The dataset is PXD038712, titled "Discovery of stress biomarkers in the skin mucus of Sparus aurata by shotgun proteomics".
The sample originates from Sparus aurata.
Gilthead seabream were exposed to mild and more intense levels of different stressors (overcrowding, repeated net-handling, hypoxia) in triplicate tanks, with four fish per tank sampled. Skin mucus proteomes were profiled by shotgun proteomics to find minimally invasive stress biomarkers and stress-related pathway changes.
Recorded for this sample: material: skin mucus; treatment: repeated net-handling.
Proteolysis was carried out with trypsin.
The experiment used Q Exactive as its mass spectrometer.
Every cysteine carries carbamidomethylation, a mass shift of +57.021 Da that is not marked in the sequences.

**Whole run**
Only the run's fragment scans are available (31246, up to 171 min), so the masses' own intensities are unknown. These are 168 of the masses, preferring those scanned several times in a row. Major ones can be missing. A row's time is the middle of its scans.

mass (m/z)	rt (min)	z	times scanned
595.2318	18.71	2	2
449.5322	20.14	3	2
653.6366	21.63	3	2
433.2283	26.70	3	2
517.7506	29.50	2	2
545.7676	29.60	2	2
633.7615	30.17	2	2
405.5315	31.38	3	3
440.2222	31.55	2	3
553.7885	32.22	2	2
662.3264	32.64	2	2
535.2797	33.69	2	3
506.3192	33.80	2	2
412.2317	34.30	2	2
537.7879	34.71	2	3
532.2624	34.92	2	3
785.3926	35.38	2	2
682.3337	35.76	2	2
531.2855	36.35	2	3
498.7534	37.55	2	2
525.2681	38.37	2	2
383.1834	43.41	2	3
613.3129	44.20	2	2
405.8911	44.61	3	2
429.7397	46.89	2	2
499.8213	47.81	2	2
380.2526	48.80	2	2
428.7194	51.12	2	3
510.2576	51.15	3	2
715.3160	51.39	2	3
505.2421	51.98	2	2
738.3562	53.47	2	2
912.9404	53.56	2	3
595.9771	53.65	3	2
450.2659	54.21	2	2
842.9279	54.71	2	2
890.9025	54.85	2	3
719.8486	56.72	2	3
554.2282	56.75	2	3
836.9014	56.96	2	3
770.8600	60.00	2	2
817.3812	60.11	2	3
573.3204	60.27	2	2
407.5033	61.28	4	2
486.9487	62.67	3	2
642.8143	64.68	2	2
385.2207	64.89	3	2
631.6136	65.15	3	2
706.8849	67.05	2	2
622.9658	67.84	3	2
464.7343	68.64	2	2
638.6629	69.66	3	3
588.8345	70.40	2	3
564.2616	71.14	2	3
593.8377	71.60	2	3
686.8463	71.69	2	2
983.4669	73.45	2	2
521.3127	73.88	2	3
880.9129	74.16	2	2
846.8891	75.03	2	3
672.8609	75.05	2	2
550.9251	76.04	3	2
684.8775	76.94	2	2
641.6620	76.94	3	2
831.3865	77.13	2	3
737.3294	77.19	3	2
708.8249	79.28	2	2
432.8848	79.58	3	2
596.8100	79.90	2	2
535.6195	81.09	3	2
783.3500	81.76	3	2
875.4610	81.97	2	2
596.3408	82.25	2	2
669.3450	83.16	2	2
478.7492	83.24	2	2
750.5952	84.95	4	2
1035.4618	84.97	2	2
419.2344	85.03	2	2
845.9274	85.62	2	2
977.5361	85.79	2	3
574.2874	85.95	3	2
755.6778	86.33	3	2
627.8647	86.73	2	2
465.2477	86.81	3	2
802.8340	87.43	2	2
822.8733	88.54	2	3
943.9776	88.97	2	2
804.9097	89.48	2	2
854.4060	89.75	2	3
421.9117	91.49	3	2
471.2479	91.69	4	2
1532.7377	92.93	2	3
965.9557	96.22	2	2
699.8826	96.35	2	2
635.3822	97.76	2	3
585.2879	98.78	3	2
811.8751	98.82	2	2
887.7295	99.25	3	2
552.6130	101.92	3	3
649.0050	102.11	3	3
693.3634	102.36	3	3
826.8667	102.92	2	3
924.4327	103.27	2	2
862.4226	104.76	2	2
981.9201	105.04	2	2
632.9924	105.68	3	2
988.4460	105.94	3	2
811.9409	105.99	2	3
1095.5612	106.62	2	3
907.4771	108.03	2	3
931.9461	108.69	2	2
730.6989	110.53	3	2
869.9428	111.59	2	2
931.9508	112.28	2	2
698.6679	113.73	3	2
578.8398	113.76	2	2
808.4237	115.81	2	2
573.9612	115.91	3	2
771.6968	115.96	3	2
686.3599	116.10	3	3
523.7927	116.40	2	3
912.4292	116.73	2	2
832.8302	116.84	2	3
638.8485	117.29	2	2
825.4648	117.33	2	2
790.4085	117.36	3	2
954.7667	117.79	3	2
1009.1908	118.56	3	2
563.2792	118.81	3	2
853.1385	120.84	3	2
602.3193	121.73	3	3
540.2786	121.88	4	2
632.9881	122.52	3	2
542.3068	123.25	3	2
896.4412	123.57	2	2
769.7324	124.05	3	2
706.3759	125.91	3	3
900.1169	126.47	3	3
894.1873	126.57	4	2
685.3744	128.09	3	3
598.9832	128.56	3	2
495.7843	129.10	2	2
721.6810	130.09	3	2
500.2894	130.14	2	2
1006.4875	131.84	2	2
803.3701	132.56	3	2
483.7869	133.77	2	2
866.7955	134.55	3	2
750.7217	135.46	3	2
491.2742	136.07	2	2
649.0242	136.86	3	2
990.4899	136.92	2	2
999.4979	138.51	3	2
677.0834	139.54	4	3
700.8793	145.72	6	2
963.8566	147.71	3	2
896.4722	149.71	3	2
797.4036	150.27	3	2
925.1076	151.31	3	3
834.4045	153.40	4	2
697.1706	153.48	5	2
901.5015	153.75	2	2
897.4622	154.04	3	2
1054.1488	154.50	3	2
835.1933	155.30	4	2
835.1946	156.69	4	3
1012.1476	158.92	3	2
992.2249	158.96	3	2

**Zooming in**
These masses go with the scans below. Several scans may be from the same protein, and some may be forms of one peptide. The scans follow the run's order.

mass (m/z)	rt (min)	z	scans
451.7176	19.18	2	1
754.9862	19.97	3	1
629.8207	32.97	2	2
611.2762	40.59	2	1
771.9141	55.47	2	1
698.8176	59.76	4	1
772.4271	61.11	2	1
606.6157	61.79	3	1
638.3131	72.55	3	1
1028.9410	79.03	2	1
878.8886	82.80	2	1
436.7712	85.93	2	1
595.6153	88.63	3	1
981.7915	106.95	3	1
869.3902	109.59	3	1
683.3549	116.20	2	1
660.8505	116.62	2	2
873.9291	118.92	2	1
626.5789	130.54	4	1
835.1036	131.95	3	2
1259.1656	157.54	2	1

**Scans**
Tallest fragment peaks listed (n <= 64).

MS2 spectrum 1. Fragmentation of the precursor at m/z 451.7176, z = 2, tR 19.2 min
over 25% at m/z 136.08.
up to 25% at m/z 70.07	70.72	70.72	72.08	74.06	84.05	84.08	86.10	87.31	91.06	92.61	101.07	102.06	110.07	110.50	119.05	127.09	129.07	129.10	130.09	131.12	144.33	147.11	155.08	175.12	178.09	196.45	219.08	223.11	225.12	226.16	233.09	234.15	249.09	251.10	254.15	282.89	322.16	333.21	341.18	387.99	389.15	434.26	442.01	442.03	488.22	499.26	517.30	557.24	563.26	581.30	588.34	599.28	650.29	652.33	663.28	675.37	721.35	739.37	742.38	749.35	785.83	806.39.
Explained peaks: 147.11 is y1 +K, 234.15 is y2 +S, 333.21 is y3 +V, 434.26 is y4 +T, 581.30 is y5 +M(+15.99), 652.33 is y6 +A, 739.37 is y7 +S, 251.10 is b2 +YS, 129.10 is y1-18, 130.09 is y1-17, 517.30 is y5-64, 588.34 is y6-64, 675.37 is y7-64, 721.35 is y7-18, 233.09 is b2-18, 223.11 is a2, 219.08 is internal AM(+15.99), 249.09 is internal M(+15.99)T, 72.08 is Imm-V, 74.06 is Imm-T, 84.08 is Imm-K-17, 136.08 is Imm-Y
Peptide call: YSAM(+15.99)TVSK
Posterior probability: 99%
From: Adenosylhomocysteinase like 1 (AHCYL1, A0A671TQH6)

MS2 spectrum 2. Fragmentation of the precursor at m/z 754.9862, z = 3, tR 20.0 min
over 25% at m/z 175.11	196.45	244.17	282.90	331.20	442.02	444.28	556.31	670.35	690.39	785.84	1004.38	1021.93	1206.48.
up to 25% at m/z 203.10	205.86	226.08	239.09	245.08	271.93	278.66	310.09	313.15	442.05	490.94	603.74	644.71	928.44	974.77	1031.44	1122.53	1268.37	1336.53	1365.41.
Explained peaks: 244.17 is y2 +PK, 331.20 is y3 +S, 556.31 is y5 +PQ, 278.66 is y5^2+, 670.35 is y6 +N, 928.44 is y8 +EE, 203.10 is b2 +TT, 1206.48 is b10, 603.74 is b10^2+, 1021.93 is y17-18^2+, 175.11 is a2, 313.15 is internal PQS
Peptide call: TTETREEEDDEEENPQSPK
Posterior probability: 90%
From: non-specific serine/threonine protein kinase (srpk1a, A0A671YUE6)

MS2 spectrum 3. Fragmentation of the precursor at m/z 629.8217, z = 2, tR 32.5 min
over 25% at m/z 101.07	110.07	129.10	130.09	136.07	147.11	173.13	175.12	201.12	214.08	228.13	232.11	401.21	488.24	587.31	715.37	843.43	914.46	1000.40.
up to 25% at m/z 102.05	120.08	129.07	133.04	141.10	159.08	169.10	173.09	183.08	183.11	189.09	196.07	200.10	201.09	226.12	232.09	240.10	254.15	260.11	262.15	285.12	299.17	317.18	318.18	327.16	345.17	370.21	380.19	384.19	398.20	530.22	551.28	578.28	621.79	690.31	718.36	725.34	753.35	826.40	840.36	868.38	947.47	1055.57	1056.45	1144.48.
Explained peaks: 175.12 is y1 +R, 401.21 is y3 +PE, 488.24 is y4 +S, 587.31 is y5 +V, 715.37 is y6 +Q, 843.43 is y7 +Q, 914.46 is y8 +A, 232.09 is b3 +GSS, 345.17 is b4 +L, 384.19 is y3-17, 826.40 is y7-17, 214.08 is b3-18, 327.16 is b4-18, 398.20 is b5-18, 317.18 is a4, 101.07 is Imm-Q, 102.05 is Imm-E
Peptide call: GSSLAQQVSPER
Posterior probability: 99%
From: E3 ubiquitin-protein ligase XIAP (xiap, A0A671YXK3)

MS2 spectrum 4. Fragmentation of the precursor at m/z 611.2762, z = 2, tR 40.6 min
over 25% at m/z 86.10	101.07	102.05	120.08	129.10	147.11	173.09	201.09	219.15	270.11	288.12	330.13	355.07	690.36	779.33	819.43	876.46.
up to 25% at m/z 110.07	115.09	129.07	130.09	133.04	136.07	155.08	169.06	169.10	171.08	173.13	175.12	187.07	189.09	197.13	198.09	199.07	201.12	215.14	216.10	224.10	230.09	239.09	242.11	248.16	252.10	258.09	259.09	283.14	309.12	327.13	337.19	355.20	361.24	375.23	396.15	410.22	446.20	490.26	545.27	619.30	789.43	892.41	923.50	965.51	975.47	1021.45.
Explained peaks: 175.12 is y1 +R, 375.23 is y3 +IS, 490.26 is y4 +D, 619.30 is y5 +E, 779.33 is y6 +C, 892.41 is y7 +I, 1021.45 is y8 +E, 201.09 is b2 +AE, 330.13 is b3 +E, 173.09 is a2, 86.10 is Imm-L/I, 102.05 is Imm-E, 133.04 is Imm-C(cam)
Peptide call: AEEICEDISR
Posterior probability: 99%
From: Epidermal growth factor receptor kinase substrate 8-like protein 1 (LOC115571062, A0A671W3Y2)

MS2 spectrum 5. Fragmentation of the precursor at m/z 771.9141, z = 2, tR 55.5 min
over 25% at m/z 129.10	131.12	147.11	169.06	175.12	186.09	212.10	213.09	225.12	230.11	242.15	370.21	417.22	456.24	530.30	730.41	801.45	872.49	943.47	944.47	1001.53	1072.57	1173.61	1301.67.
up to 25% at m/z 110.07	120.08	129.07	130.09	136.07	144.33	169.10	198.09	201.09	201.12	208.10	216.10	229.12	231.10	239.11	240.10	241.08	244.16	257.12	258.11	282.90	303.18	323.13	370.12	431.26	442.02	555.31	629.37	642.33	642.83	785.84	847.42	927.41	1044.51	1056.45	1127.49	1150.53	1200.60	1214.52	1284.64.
Explained peaks: 175.12 is y1 +R, 303.18 is y2 +Q, 417.22 is y3 +N, 530.30 is y4 +L, 629.37 is y5 +V, 730.41 is y6 +T, 801.45 is y7 +A, 872.49 is y8 +A, 1001.53 is y9 +E, 1072.57 is y10 +A, 1173.61 is y11 +T, 1301.67 is y12 +Q, 242.15 is b2 +LQ, 370.21 is b3 +Q, 1284.64 is y12-17, 642.33 is y12-18^2+, 225.12 is b2-17, 201.09 is internal AE, 201.12 is internal TV, 212.10 is internal QT-18, 230.11 is internal QT, 257.12 is internal QQ, 642.83 is y12-18^2+ isotope
Peptide call: LQQTAEAATVLNQR
Posterior probability: 99%
From: Epidermal growth factor receptor kinase substrate 8-like protein 1 (LOC115571062, A0A671W3Y2)

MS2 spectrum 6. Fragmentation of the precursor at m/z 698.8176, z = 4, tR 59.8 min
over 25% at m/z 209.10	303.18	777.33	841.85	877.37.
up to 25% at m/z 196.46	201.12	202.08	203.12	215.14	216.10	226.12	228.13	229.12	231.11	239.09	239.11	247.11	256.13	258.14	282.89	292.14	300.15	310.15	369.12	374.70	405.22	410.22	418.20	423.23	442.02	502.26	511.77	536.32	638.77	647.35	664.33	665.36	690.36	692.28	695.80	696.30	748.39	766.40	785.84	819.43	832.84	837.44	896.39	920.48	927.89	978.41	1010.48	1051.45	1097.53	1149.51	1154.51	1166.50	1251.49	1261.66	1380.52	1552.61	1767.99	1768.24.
Explained peaks: 303.18 is y2 +QR, 418.20 is y3 +D, 638.77 is y10^2+, 695.80 is y11^2+ +N, 777.33 is y12^2+ +Y, 841.85 is y13^2+ +E, 877.37 is y14^2+ +A, 927.89 is y15^2+ +T, 978.41 is y16^2+ +T, 209.10 is b2 +AH, 310.15 is b3 +T, 423.23 is b4 +I, 536.32 is b5 +L, 665.36 is b6 +E, 766.40 is b7 +T, 837.44 is b8 +A, 832.84 is y13-18^2+, 292.14 is b3-18, 405.22 is b4-18, 647.35 is b6-18, 748.39 is b7-18, 374.70 is b7-18^2+, 819.43 is b8-18, 410.22 is b8-18^2+, 920.48 is b9-18, 215.14 is internal TI, 216.10 is internal NT, 239.11 is internal HT, 696.30 is y11^2+ isotope
Peptide call: AHTILETATTAEYNNNTEREDDQR
Posterior probability: 90%
From: BCL2-associated athanogene 6 (BAG6, A0A671W2E7)

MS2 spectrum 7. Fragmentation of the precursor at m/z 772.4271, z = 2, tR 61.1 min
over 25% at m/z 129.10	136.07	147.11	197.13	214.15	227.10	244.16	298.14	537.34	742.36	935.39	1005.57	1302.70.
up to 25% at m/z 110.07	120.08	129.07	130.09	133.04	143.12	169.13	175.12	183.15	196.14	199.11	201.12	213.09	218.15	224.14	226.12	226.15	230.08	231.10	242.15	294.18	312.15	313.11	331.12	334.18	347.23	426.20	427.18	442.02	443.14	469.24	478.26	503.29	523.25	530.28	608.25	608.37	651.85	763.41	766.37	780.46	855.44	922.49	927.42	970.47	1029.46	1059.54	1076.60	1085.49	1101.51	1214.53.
Explained peaks: 147.11 is y1 +K, 244.16 is y2 +P, 537.34 is y5 +PPV, 608.37 is y6 +A, 780.46 is y8 +TA, 1005.57 is y10 +PQ, 503.29 is y10^2+, 1076.60 is y11 +A, 1302.70 is y13 +PE, 651.85 is y13^2+, 242.15 is b2 +QI, 129.10 is y1-18, 130.09 is y1-17, 226.15 is y2-18, 224.14 is b2-18, 214.15 is a2, 763.41 is parent-18^2+, 294.18 is internal PPV, 298.14 is internal PEA, 426.20 is internal EAPQ, 469.24 is internal PQTAA, 523.25 is internal PEAPQ
Peptide call: QIPEAPQTAAPPVPK
Posterior probability: 99%
From: Family with sequence similarity 83 member G (FAM83G, A0A671V3V3)

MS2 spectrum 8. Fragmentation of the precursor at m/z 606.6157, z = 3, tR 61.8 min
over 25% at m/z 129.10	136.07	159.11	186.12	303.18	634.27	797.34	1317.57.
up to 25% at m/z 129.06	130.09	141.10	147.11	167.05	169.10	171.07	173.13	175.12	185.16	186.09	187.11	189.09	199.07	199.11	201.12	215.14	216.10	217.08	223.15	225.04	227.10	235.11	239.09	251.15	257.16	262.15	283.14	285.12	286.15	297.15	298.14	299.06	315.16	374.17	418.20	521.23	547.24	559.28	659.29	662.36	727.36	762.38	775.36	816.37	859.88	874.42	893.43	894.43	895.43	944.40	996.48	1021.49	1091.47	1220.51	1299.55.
Explained peaks: 175.12 is y1 +R, 303.18 is y2 +Q, 418.20 is y3 +D, 547.24 is y4 +E, 634.27 is y5 +S, 797.34 is y6 +Y, 944.40 is y7 +F, 1091.47 is y8 +F, 1220.51 is y9 +E, 1317.57 is y10 +P, 659.29 is y10^2+, 816.37 is y13^2+ +EGK, 859.88 is y14^2+ +S, 187.11 is b2 +VS, 727.36 is b7, 874.42 is b8 +F, 1021.49 is b9 +F, 286.15 is y2-17, 1299.55 is y10-18, 169.10 is b2-18, 298.14 is b3-18, 159.11 is a2, 186.12 is internal GK, 189.09 is internal SE-28, 199.07 is internal SE-18, 199.11 is internal PE-28, 217.08 is internal SE, 227.10 is internal PE, 297.15 is internal EGK-18, 315.16 is internal EGK, 374.17 is internal PEF, 521.23 is internal PEFF, 136.07 is Imm-Y
Peptide call: VSEGKPEFFYSEDQR
Posterior probability: 99%
From: Family with sequence similarity 83 member G (FAM83G, A0A671V3V3)

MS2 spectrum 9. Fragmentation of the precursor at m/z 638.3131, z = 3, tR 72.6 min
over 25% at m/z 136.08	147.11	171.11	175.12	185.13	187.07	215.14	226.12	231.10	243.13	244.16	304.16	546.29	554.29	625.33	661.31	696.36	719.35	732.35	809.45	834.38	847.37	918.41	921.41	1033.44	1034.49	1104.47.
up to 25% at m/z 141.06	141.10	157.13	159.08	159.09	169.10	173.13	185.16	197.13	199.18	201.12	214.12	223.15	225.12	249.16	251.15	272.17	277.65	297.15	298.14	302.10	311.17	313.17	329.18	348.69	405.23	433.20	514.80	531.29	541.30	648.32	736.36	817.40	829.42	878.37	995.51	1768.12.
Explained peaks: 175.12 is y1 +R, 304.16 is y2 +E, 433.20 is y3 +E, 546.29 is y4 +L, 661.31 is y5 +D, 732.35 is y6 +A, 847.37 is y7 +D, 918.41 is y8 +A, 1033.44 is y9 +D, 1104.47 is y10 +A, 329.18 is b3 +KAE, 554.29 is b5 +PQ, 277.65 is b5^2+, 625.33 is b6 +A, 313.17 is b6^2+, 696.36 is b7 +A, 348.69 is b7^2+, 809.45 is b8 +L, 405.23 is b8^2+, 995.51 is b10 +AD, 311.17 is b3-18, 157.13 is internal AL-28, 159.08 is internal AD-28, 185.13 is internal AL, 187.07 is internal AD, 215.14 is internal LE-28, 225.12 is internal LE-18, 226.12 is internal PQ, 243.13 is internal LE, 297.15 is internal PQA, 298.14 is internal AEP, 302.10 is internal DAD
Peptide call: KAEPQAALADADADLEER
Posterior probability: 99%
From: Charged multivesicular body protein 2A (CHMP2A, A0A671WM56)

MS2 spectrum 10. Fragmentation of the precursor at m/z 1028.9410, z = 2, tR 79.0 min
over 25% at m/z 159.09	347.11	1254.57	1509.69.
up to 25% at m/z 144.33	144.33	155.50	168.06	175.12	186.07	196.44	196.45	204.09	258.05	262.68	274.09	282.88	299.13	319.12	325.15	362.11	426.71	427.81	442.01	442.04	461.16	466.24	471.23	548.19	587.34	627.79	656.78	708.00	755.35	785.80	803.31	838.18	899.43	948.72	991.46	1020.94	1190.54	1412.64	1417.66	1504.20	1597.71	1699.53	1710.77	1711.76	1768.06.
Explained peaks: 175.12 is y1 +R, 466.24 is y3 +YQ, 899.43 is y7, 1254.57 is y10 +PEE, 627.79 is y10^2+, 1412.64 is y12 +GT, 1509.69 is y13 +P, 755.35 is y13^2+, 1710.77 is y15 +NS, 347.11 is b2 +WC, 461.16 is b3 +N, 548.19 is b4 +S, 803.31 is b7 +PGT, 319.12 is a2, 299.13 is internal NSP, 362.11 is internal CNS, 159.09 is Imm-W, 1711.76 is y15 isotope
Peptide call: WCNSPGTPEEGFTQYQR
Posterior probability: 99%
From: THO complex 7 (THOC7, A0A671UKD3)

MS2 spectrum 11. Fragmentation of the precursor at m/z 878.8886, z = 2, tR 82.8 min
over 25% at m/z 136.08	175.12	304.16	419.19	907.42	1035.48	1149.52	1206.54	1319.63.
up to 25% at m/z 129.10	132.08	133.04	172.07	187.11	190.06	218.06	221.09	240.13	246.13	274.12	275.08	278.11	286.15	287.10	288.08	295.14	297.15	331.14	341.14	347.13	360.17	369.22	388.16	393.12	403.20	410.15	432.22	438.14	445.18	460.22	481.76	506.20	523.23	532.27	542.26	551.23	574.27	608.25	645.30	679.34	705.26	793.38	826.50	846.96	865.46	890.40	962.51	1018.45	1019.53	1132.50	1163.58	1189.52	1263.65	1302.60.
Explained peaks: 175.12 is y1 +R, 304.16 is y2 +E, 419.19 is y3 +D, 532.27 is y4 +L, 679.34 is y5 +F, 793.38 is y6 +N, 907.42 is y7 +N, 1035.48 is y8 +Q, 1149.52 is y9 +N, 1206.54 is y10 +G, 1319.63 is y11 +L, 221.09 is b2 +YG, 278.11 is b3 +G, 438.14 is b4 +C, 551.23 is b5 +L, 608.25 is b6 +G, 286.15 is y2-18, 890.40 is y7-17, 1018.45 is y8-17, 1132.50 is y9-17, 1189.52 is y10-17, 1302.60 is y11-17, 705.26 is b7-17, 410.15 is a4, 523.23 is a5, 172.07 is internal GN, 190.06 is internal GC-28, 218.06 is internal GC, 246.13 is internal CL-28, 274.12 is internal CL, 275.08 is internal GGC, 331.14 is internal GCL, 388.16 is internal GGCL, 445.18 is internal CLGN, 133.04 is Imm-C(cam), 136.08 is Imm-Y
Peptide call: YGGCLGNQNNFLDER
Posterior probability: 99%
From: Protein AMBP (LOC115593154, A0A671WGZ9)

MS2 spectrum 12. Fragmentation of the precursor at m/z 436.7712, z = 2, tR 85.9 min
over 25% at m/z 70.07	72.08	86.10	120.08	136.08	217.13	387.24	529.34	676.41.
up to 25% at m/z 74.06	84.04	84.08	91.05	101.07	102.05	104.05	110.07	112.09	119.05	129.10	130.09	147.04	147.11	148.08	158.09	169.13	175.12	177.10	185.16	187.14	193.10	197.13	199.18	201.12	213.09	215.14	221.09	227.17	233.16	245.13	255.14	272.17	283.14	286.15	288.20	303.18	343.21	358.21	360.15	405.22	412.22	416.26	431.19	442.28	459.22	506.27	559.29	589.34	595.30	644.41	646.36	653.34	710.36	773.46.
Explained peaks: 175.12 is y1 +R, 303.18 is y2 +Q, 416.26 is y3 +L, 529.34 is y4 +L, 676.41 is y5 +F, 773.46 is y6 +P, 387.24 is y6^2+, 197.13 is b2 +VP, 158.09 is y1-17, 286.15 is y2-17, 169.13 is a2, 199.18 is internal LL-28, 217.13 is internal PF-28, 227.17 is internal LL, 245.13 is internal PF, 358.21 is internal PFL, 70.07 is Imm-P, 72.08 is Imm-V, 84.04 is Imm-Q-17, 86.10 is Imm-L/I, 101.07 is Imm-Q, 112.09 is Imm-R-17, 120.08 is Imm-F
Peptide call: VPFLLQR
Posterior probability: 99%
From: Rho GTPase activating protein 18 (ARHGAP18, A0A671Y623)
Further peaks fit a co-eluting peptide: KAPDFVFYAPR/3 at m/z 437.57, with 272.17 is y2, 343.21 is y3, 412.22 is b4, 506.27 is y4, 559.29 is b5, 653.34 is y5

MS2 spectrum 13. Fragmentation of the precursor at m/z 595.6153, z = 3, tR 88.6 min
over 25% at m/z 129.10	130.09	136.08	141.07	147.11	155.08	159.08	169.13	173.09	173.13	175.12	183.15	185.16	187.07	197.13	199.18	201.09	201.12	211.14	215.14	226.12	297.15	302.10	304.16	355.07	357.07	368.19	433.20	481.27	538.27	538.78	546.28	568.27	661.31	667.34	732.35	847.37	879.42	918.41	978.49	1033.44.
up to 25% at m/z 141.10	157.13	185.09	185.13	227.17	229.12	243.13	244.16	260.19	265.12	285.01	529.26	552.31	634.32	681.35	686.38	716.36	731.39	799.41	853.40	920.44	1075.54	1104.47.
Compared with scan 9, the neutral mass is about 128.09 Da lighter. The peaks in common include scan 9's y3, y4, y5, y6, y7, y8, y9 and y10. Moved by the same mass: scan 9's b3 to 201.09 (b2 here), b7 to 568.27 (b6 here), b8 to 681.35 (b7 here).
Explained peaks: 175.12 is y1 +R, 304.16 is y2 +E, 433.20 is y3 +E, 546.28 is y4 +L, 661.31 is y5 +D, 732.35 is y6 +A, 847.37 is y7 +D, 918.41 is y8 +A, 1033.44 is y9 +D, 1104.47 is y10 +A, 201.09 is b2 +AE, 568.27 is b6, 681.35 is b7 +L, 529.26 is y4-17, 920.44 is b10-18, 173.09 is a2, 297.15 is internal PQA, 302.10 is internal DAD, 368.19 is internal PQAA, 481.27 is internal PQAAL, 552.31 is internal PQAALA
Peptide call: AEPQAALADADADLEER
Posterior probability: 99%
From: Charged multivesicular body protein 2A (CHMP2A, A0A671WM56)

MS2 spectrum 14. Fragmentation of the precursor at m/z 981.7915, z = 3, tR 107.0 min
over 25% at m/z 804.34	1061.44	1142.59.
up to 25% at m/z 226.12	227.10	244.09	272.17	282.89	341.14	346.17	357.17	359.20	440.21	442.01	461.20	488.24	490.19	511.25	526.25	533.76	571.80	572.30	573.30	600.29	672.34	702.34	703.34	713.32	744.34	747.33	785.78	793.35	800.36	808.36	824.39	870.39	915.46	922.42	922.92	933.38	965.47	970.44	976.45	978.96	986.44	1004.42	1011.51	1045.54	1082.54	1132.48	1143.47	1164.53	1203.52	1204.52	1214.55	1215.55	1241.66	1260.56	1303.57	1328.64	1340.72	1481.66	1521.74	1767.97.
Explained peaks: 272.17 is y2 +PR, 359.20 is y3 +S, 488.24 is y4 +E, 747.33 is y7 +GSD, 804.34 is y8 +G, 933.38 is y9 +E, 1004.42 is y10 +A, 1061.44 is y11 +G, 1132.48 is y12 +A, 1203.52 is y13 +A, 1011.51 is b12, 1082.54 is b13 +A, 1521.74 is b18, 244.09 is internal EGG, 440.21 is internal PGDLG, 1204.52 is y13 isotope
Peptide call: VLPGDLGSSGGAAPLGGDM(+15.99)AAAGAEGGSDESPR picked at isotope +1
Posterior probability: 85%
From: BCL2-associated athanogene 6 (BAG6, A0A671W2E7)

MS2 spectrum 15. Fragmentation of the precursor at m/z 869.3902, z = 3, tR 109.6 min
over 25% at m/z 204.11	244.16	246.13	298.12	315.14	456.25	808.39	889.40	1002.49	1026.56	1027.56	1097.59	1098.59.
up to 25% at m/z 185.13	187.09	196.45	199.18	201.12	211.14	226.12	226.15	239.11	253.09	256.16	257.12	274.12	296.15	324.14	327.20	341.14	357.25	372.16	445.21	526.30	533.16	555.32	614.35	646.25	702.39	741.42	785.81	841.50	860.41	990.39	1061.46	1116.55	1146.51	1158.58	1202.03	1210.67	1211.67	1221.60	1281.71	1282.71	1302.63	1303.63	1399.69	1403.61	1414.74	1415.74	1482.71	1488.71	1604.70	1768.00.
Explained peaks: 244.16 is y2 +PK, 357.25 is y3 +L, 614.35 is y5 +QE, 889.40 is y7 +CD, 445.21 is y7^2+, 1002.49 is y8 +I, 1158.58 is y10 +GV, 1302.63 is y12 +GS, 1488.71 is y14 +AD, 1061.46 is y19^2+, 1146.51 is y21^2+ +GI, 315.14 is b2 +WQ, 372.16 is b3 +G, 226.15 is y2-18, 1202.03 is y22-17^2+, 298.12 is b2-17, 533.16 is internal CDQE, 1303.63 is y12 isotope
Peptide call: WQGIYMSHDADGSGVICDQELPK
Posterior probability: 99%
From: Calpain small subunit 1-like (LOC115569860, A0A671TVS1)

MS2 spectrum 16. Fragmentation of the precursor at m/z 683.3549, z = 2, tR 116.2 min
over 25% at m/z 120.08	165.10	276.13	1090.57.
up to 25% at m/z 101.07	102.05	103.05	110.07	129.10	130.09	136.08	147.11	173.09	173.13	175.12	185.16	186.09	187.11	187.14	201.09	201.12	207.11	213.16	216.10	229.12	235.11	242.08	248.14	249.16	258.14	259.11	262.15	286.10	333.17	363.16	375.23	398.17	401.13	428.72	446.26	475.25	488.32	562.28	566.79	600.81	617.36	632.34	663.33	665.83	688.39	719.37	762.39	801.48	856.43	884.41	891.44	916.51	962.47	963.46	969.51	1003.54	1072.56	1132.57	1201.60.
Explained peaks: 175.12 is y1 +R, 262.15 is y2 +S, 375.23 is y3 +I, 488.32 is y4 +L, 617.36 is y5 +E, 688.39 is y6 +A, 801.48 is y7 +L, 916.51 is y8 +D, 1003.54 is y9 +S, 1090.57 is y10 +S, 276.13 is b2 +FQ, 363.16 is b3 +S, 1072.56 is y10-18, 1201.60 is y11-17, 600.81 is y11-18^2+, 259.11 is b2-17, 248.14 is a2, 173.09 is internal AE-28, 173.13 is internal IS-28, 201.09 is internal AE, 201.12 is internal IS, 216.10 is internal QS, 229.12 is internal DL, 101.07 is Imm-Q, 102.05 is Imm-E, 120.08 is Imm-F
Peptide call: FQSSDLAELISR
Posterior probability: 99%
From: Envoplakin-like (LOC115575925, A0A671U1W8)
Further peaks fit a co-eluting peptide: SFYLHSWLGEK/2 at m/z 683.84, with 147.11 is y1, 235.11 is b2, 333.17 is y3, 398.17 is b3, 446.26 is y4, 632.34 is y5, 719.37 is y6, 856.43 is y7, 969.51 is y8, 1132.57 is y9

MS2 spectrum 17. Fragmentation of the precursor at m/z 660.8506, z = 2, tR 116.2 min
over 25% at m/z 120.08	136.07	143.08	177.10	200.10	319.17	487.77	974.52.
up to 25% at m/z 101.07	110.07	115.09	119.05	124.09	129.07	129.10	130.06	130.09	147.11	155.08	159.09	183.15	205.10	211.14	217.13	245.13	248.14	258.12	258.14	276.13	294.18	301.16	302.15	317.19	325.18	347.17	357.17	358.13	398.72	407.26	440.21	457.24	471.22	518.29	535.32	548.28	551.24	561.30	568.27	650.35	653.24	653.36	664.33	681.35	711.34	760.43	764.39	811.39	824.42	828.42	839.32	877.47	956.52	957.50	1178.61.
Explained peaks: 147.11 is y1 +K, 294.18 is y2 +F, 407.26 is y3 +L, 535.32 is y4 +Q, 650.35 is y5 +D, 764.39 is y6 +N, 877.47 is y7 +L, 974.52 is y8 +P, 487.77 is y8^2+, 561.30 is y9^2+ +F, 1178.61 is y10 +G, 143.08 is b2 +AA, 200.10 is b3 +G, 347.17 is b4 +F, 129.10 is y1-18, 130.09 is y1-17, 518.29 is y4-17, 956.52 is y8-18, 957.50 is y8-17, 115.09 is a2, 319.17 is a4, 129.07 is internal AG, 177.10 is internal GF-28, 183.15 is internal PL-28, 205.10 is internal GF, 211.14 is internal PL, 217.13 is internal FP-28, 245.13 is internal FP, 276.13 is internal AGF, 302.15 is internal GFP, 325.18 is internal PLN, 357.17 is internal DQL, 358.13 is internal NDQ, 440.21 is internal PLND, 471.22 is internal LNDQ, 568.27 is internal PLNDQ, 681.35 is internal PLNDQL, 101.07 is Imm-Q, 120.08 is Imm-F
Peptide call: AAGFPLNDQLFK
Posterior probability: 99%
From: Calpain small subunit 1-like (LOC115569860, A0A671TVS1)

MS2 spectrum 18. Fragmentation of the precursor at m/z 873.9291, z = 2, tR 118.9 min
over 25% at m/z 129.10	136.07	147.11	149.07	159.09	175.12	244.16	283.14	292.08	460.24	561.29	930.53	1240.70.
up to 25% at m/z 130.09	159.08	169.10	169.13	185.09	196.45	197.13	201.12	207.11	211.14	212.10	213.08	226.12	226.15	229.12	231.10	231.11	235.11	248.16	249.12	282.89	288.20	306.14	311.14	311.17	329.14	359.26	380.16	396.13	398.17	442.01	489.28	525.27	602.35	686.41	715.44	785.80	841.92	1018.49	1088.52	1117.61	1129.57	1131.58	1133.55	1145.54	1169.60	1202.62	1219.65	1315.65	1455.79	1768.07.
Explained peaks: 175.12 is y1 +R, 288.20 is y2 +I, 489.28 is y4 +SN, 602.35 is y5 +L, 715.44 is y6 +L, 930.53 is y8 +SQ, 1240.70 is y11 +PNV, 1455.79 is y13 +SQ, 292.08 is b2 +MC, 311.17 is internal PNV
Peptide call: MCSQPNVSQLLSNIR
Posterior probability: 90%
From: Ubiquitin conjugation factor E4 B (UBE4B, A0A671V0X1)
Further peaks fit a co-eluting peptide: FYSFALDQTITPDTK/2 at m/z 873.93, with 147.11 is y1, 248.16 is y2, 311.14 is b2, 398.17 is b3, 460.24 is y4, 561.29 is y5, 1018.49 is y9, 1131.58 is y10, 1202.62 is y11

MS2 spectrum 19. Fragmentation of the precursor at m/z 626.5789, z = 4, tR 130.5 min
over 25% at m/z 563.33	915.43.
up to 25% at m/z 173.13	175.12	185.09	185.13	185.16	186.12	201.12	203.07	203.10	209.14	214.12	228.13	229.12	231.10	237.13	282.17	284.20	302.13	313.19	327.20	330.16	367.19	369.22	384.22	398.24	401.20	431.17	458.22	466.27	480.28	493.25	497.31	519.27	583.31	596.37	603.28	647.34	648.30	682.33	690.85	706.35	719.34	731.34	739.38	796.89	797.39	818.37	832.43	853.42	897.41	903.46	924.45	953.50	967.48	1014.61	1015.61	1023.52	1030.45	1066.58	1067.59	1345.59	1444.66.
Explained peaks: 175.12 is y1 +R, 369.22 is y3 +PP, 466.27 is y4 +P, 563.33 is y5 +P, 282.17 is y5^2+, 583.31 is y10^2+, 647.34 is y11^2+ +Q, 690.85 is y12^2+ +S, 739.38 is y13^2+ +P, 493.25 is y13^3+, 796.89 is y14^2+ +D, 284.20 is b3 +GLI, 398.24 is b4 +N, 497.31 is b5 +V, 596.37 is b6 +V, 480.28 is b5-17, 302.13 is internal VSD, 313.19 is internal NVV, 327.20 is internal INV, 401.20 is internal VVSD, 431.17 is internal SDID, 519.27 is internal SQFR, 797.39 is y14^2+ isotope
Peptide call: GLINVVSDIDPSQFRPSDPPPPR
Posterior probability: 99%
From: Calpain small subunit 1-like (LOC115569860, A0A671TVS1)

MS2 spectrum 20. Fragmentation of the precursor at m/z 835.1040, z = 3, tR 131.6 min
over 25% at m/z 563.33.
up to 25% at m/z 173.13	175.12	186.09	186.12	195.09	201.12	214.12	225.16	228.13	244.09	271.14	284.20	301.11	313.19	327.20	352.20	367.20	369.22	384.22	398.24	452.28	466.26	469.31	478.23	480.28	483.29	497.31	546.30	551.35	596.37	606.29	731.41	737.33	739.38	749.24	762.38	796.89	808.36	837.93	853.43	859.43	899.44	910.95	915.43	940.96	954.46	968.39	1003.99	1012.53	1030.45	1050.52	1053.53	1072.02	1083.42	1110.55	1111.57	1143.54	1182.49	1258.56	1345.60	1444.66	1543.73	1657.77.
The same neutral mass as scan 19, in a different charge state. The peaks in common include that scan's b4, b5, b6, y1, y3, y5, y13^2+ and y14^2+.
Explained peaks: 175.12 is y1 +R, 369.22 is y3 +PP, 563.33 is y5 +PP, 739.38 is y13^2+, 796.89 is y14^2+ +D, 853.43 is y15^2+ +I, 910.95 is y16^2+ +D, 954.46 is y17^2+ +S, 1003.99 is y18^2+ +V, 1053.53 is y19^2+ +V, 1110.55 is y20^2+ +N, 284.20 is b3 +GLI, 398.24 is b4 +N, 497.31 is b5 +V, 596.37 is b6 +V, 352.20 is y3-17, 546.30 is y5-17, 480.28 is b5-17, 469.31 is a5, 186.12 is internal NV-28, 214.12 is internal NV, 228.13 is internal IN, 313.19 is internal NVV, 327.20 is internal INV
Peptide call: GLINVVSDIDPSQFRPSDPPPPR
Posterior probability: 99%
From: Calpain small subunit 1-like (LOC115569860, A0A671TVS1)

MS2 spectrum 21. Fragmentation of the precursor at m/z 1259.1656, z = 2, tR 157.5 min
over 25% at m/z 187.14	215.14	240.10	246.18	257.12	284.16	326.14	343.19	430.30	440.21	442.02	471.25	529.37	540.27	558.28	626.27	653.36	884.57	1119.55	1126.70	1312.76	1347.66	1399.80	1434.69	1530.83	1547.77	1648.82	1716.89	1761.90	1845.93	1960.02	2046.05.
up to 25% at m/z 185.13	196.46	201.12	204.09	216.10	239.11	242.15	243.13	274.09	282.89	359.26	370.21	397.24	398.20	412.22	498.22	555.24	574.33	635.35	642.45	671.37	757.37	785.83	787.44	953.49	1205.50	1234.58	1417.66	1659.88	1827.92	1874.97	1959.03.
Explained peaks: -
Peptide call: unidentified
Some peaks fit a peptide that may have been co-isolated: DELGASAILTISLDNSMGGVATQVR/2 at m/z 1259.65, with 574.33 is y5, 1119.55 is y11, 1347.66 is y13, 1434.69 is y14, 1648.82 is y16

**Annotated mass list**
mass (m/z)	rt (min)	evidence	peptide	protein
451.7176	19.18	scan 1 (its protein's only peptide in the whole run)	YSAM(+15.99)TVSK	AHCYL1 (rests on one peptide)
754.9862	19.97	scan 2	TTETREEEDDEEENPQSPK	srpk1a
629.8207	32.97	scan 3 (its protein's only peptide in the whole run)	GSSLAQQVSPER	xiap (rests on one peptide)
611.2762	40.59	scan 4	AEEICEDISR	Epidermal growth factor receptor kinase substrate 8-like protein 1 (A0A671W3Y2)
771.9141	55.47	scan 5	LQQTAEAATVLNQR	Epidermal growth factor receptor kinase substrate 8-like protein 1 (A0A671W3Y2)
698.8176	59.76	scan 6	AHTILETATTAEYNNNTEREDDQR	BAG6
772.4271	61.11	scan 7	QIPEAPQTAAPPVPK	FAM83G
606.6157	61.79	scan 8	VSEGKPEFFYSEDQR	FAM83G
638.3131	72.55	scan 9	KAEPQAALADADADLEER	CHMP2A
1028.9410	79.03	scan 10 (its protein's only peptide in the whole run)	WCNSPGTPEEGFTQYQR	THOC7 (rests on one peptide)
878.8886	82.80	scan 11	YGGCLGNQNNFLDER	Protein AMBP (A0A671WGZ9)
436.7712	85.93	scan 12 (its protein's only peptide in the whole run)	VPFLLQR	ARHGAP18 (rests on one peptide)
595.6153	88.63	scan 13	AEPQAALADADADLEER	CHMP2A
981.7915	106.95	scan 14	VLPGDLGSSGGAAPLGGDM(+15.99)AAAGAEGGSDESPR picked at isotope +1	BAG6
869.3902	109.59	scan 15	WQGIYMSHDADGSGVICDQELPK	Calpain small subunit 1-like (A0A671TVS1)
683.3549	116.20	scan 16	FQSSDLAELISR	Envoplakin-like (A0A671U1W8)
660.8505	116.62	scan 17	AAGFPLNDQLFK	Calpain small subunit 1-like (A0A671TVS1)
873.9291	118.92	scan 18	MCSQPNVSQLLSNIR	UBE4B
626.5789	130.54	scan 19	GLINVVSDIDPSQFRPSDPPPPR	Calpain small subunit 1-like (A0A671TVS1)
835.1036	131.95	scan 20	GLINVVSDIDPSQFRPSDPPPPR	Calpain small subunit 1-like (A0A671TVS1)
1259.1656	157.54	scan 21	unknown	-

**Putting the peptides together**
- Scans 4 and 5: 2 peptides of Epidermal growth factor receptor kinase substrate 8-like protein 1 (LOC115571062, A0A671W3Y2). These scans cover residues 146-155 and 246-259 of its 703 residues.
- Scans 6 and 14: 2 peptides of BCL2-associated athanogene 6 (BAG6, A0A671W2E7). These scans cover residues 304-327 and 1066-1098 of its 1225 residues.
- Scans 7 and 8: 2 peptides of Family with sequence similarity 83 member G (FAM83G, A0A671V3V3). These scans cover residues 18-32 and 567-581 of its 871 residues.
- Scans 9 and 13: 2 peptides of Charged multivesicular body protein 2A (CHMP2A, A0A671WM56). These scans cover residues 196-213 of its 220 residues.
- Scans 15, 17, 19 and 20: 3 peptides of Calpain small subunit 1-like (LOC115569860, A0A671TVS1). These scans cover residues 214-236, 326-348 and 352-363 of its 420 residues.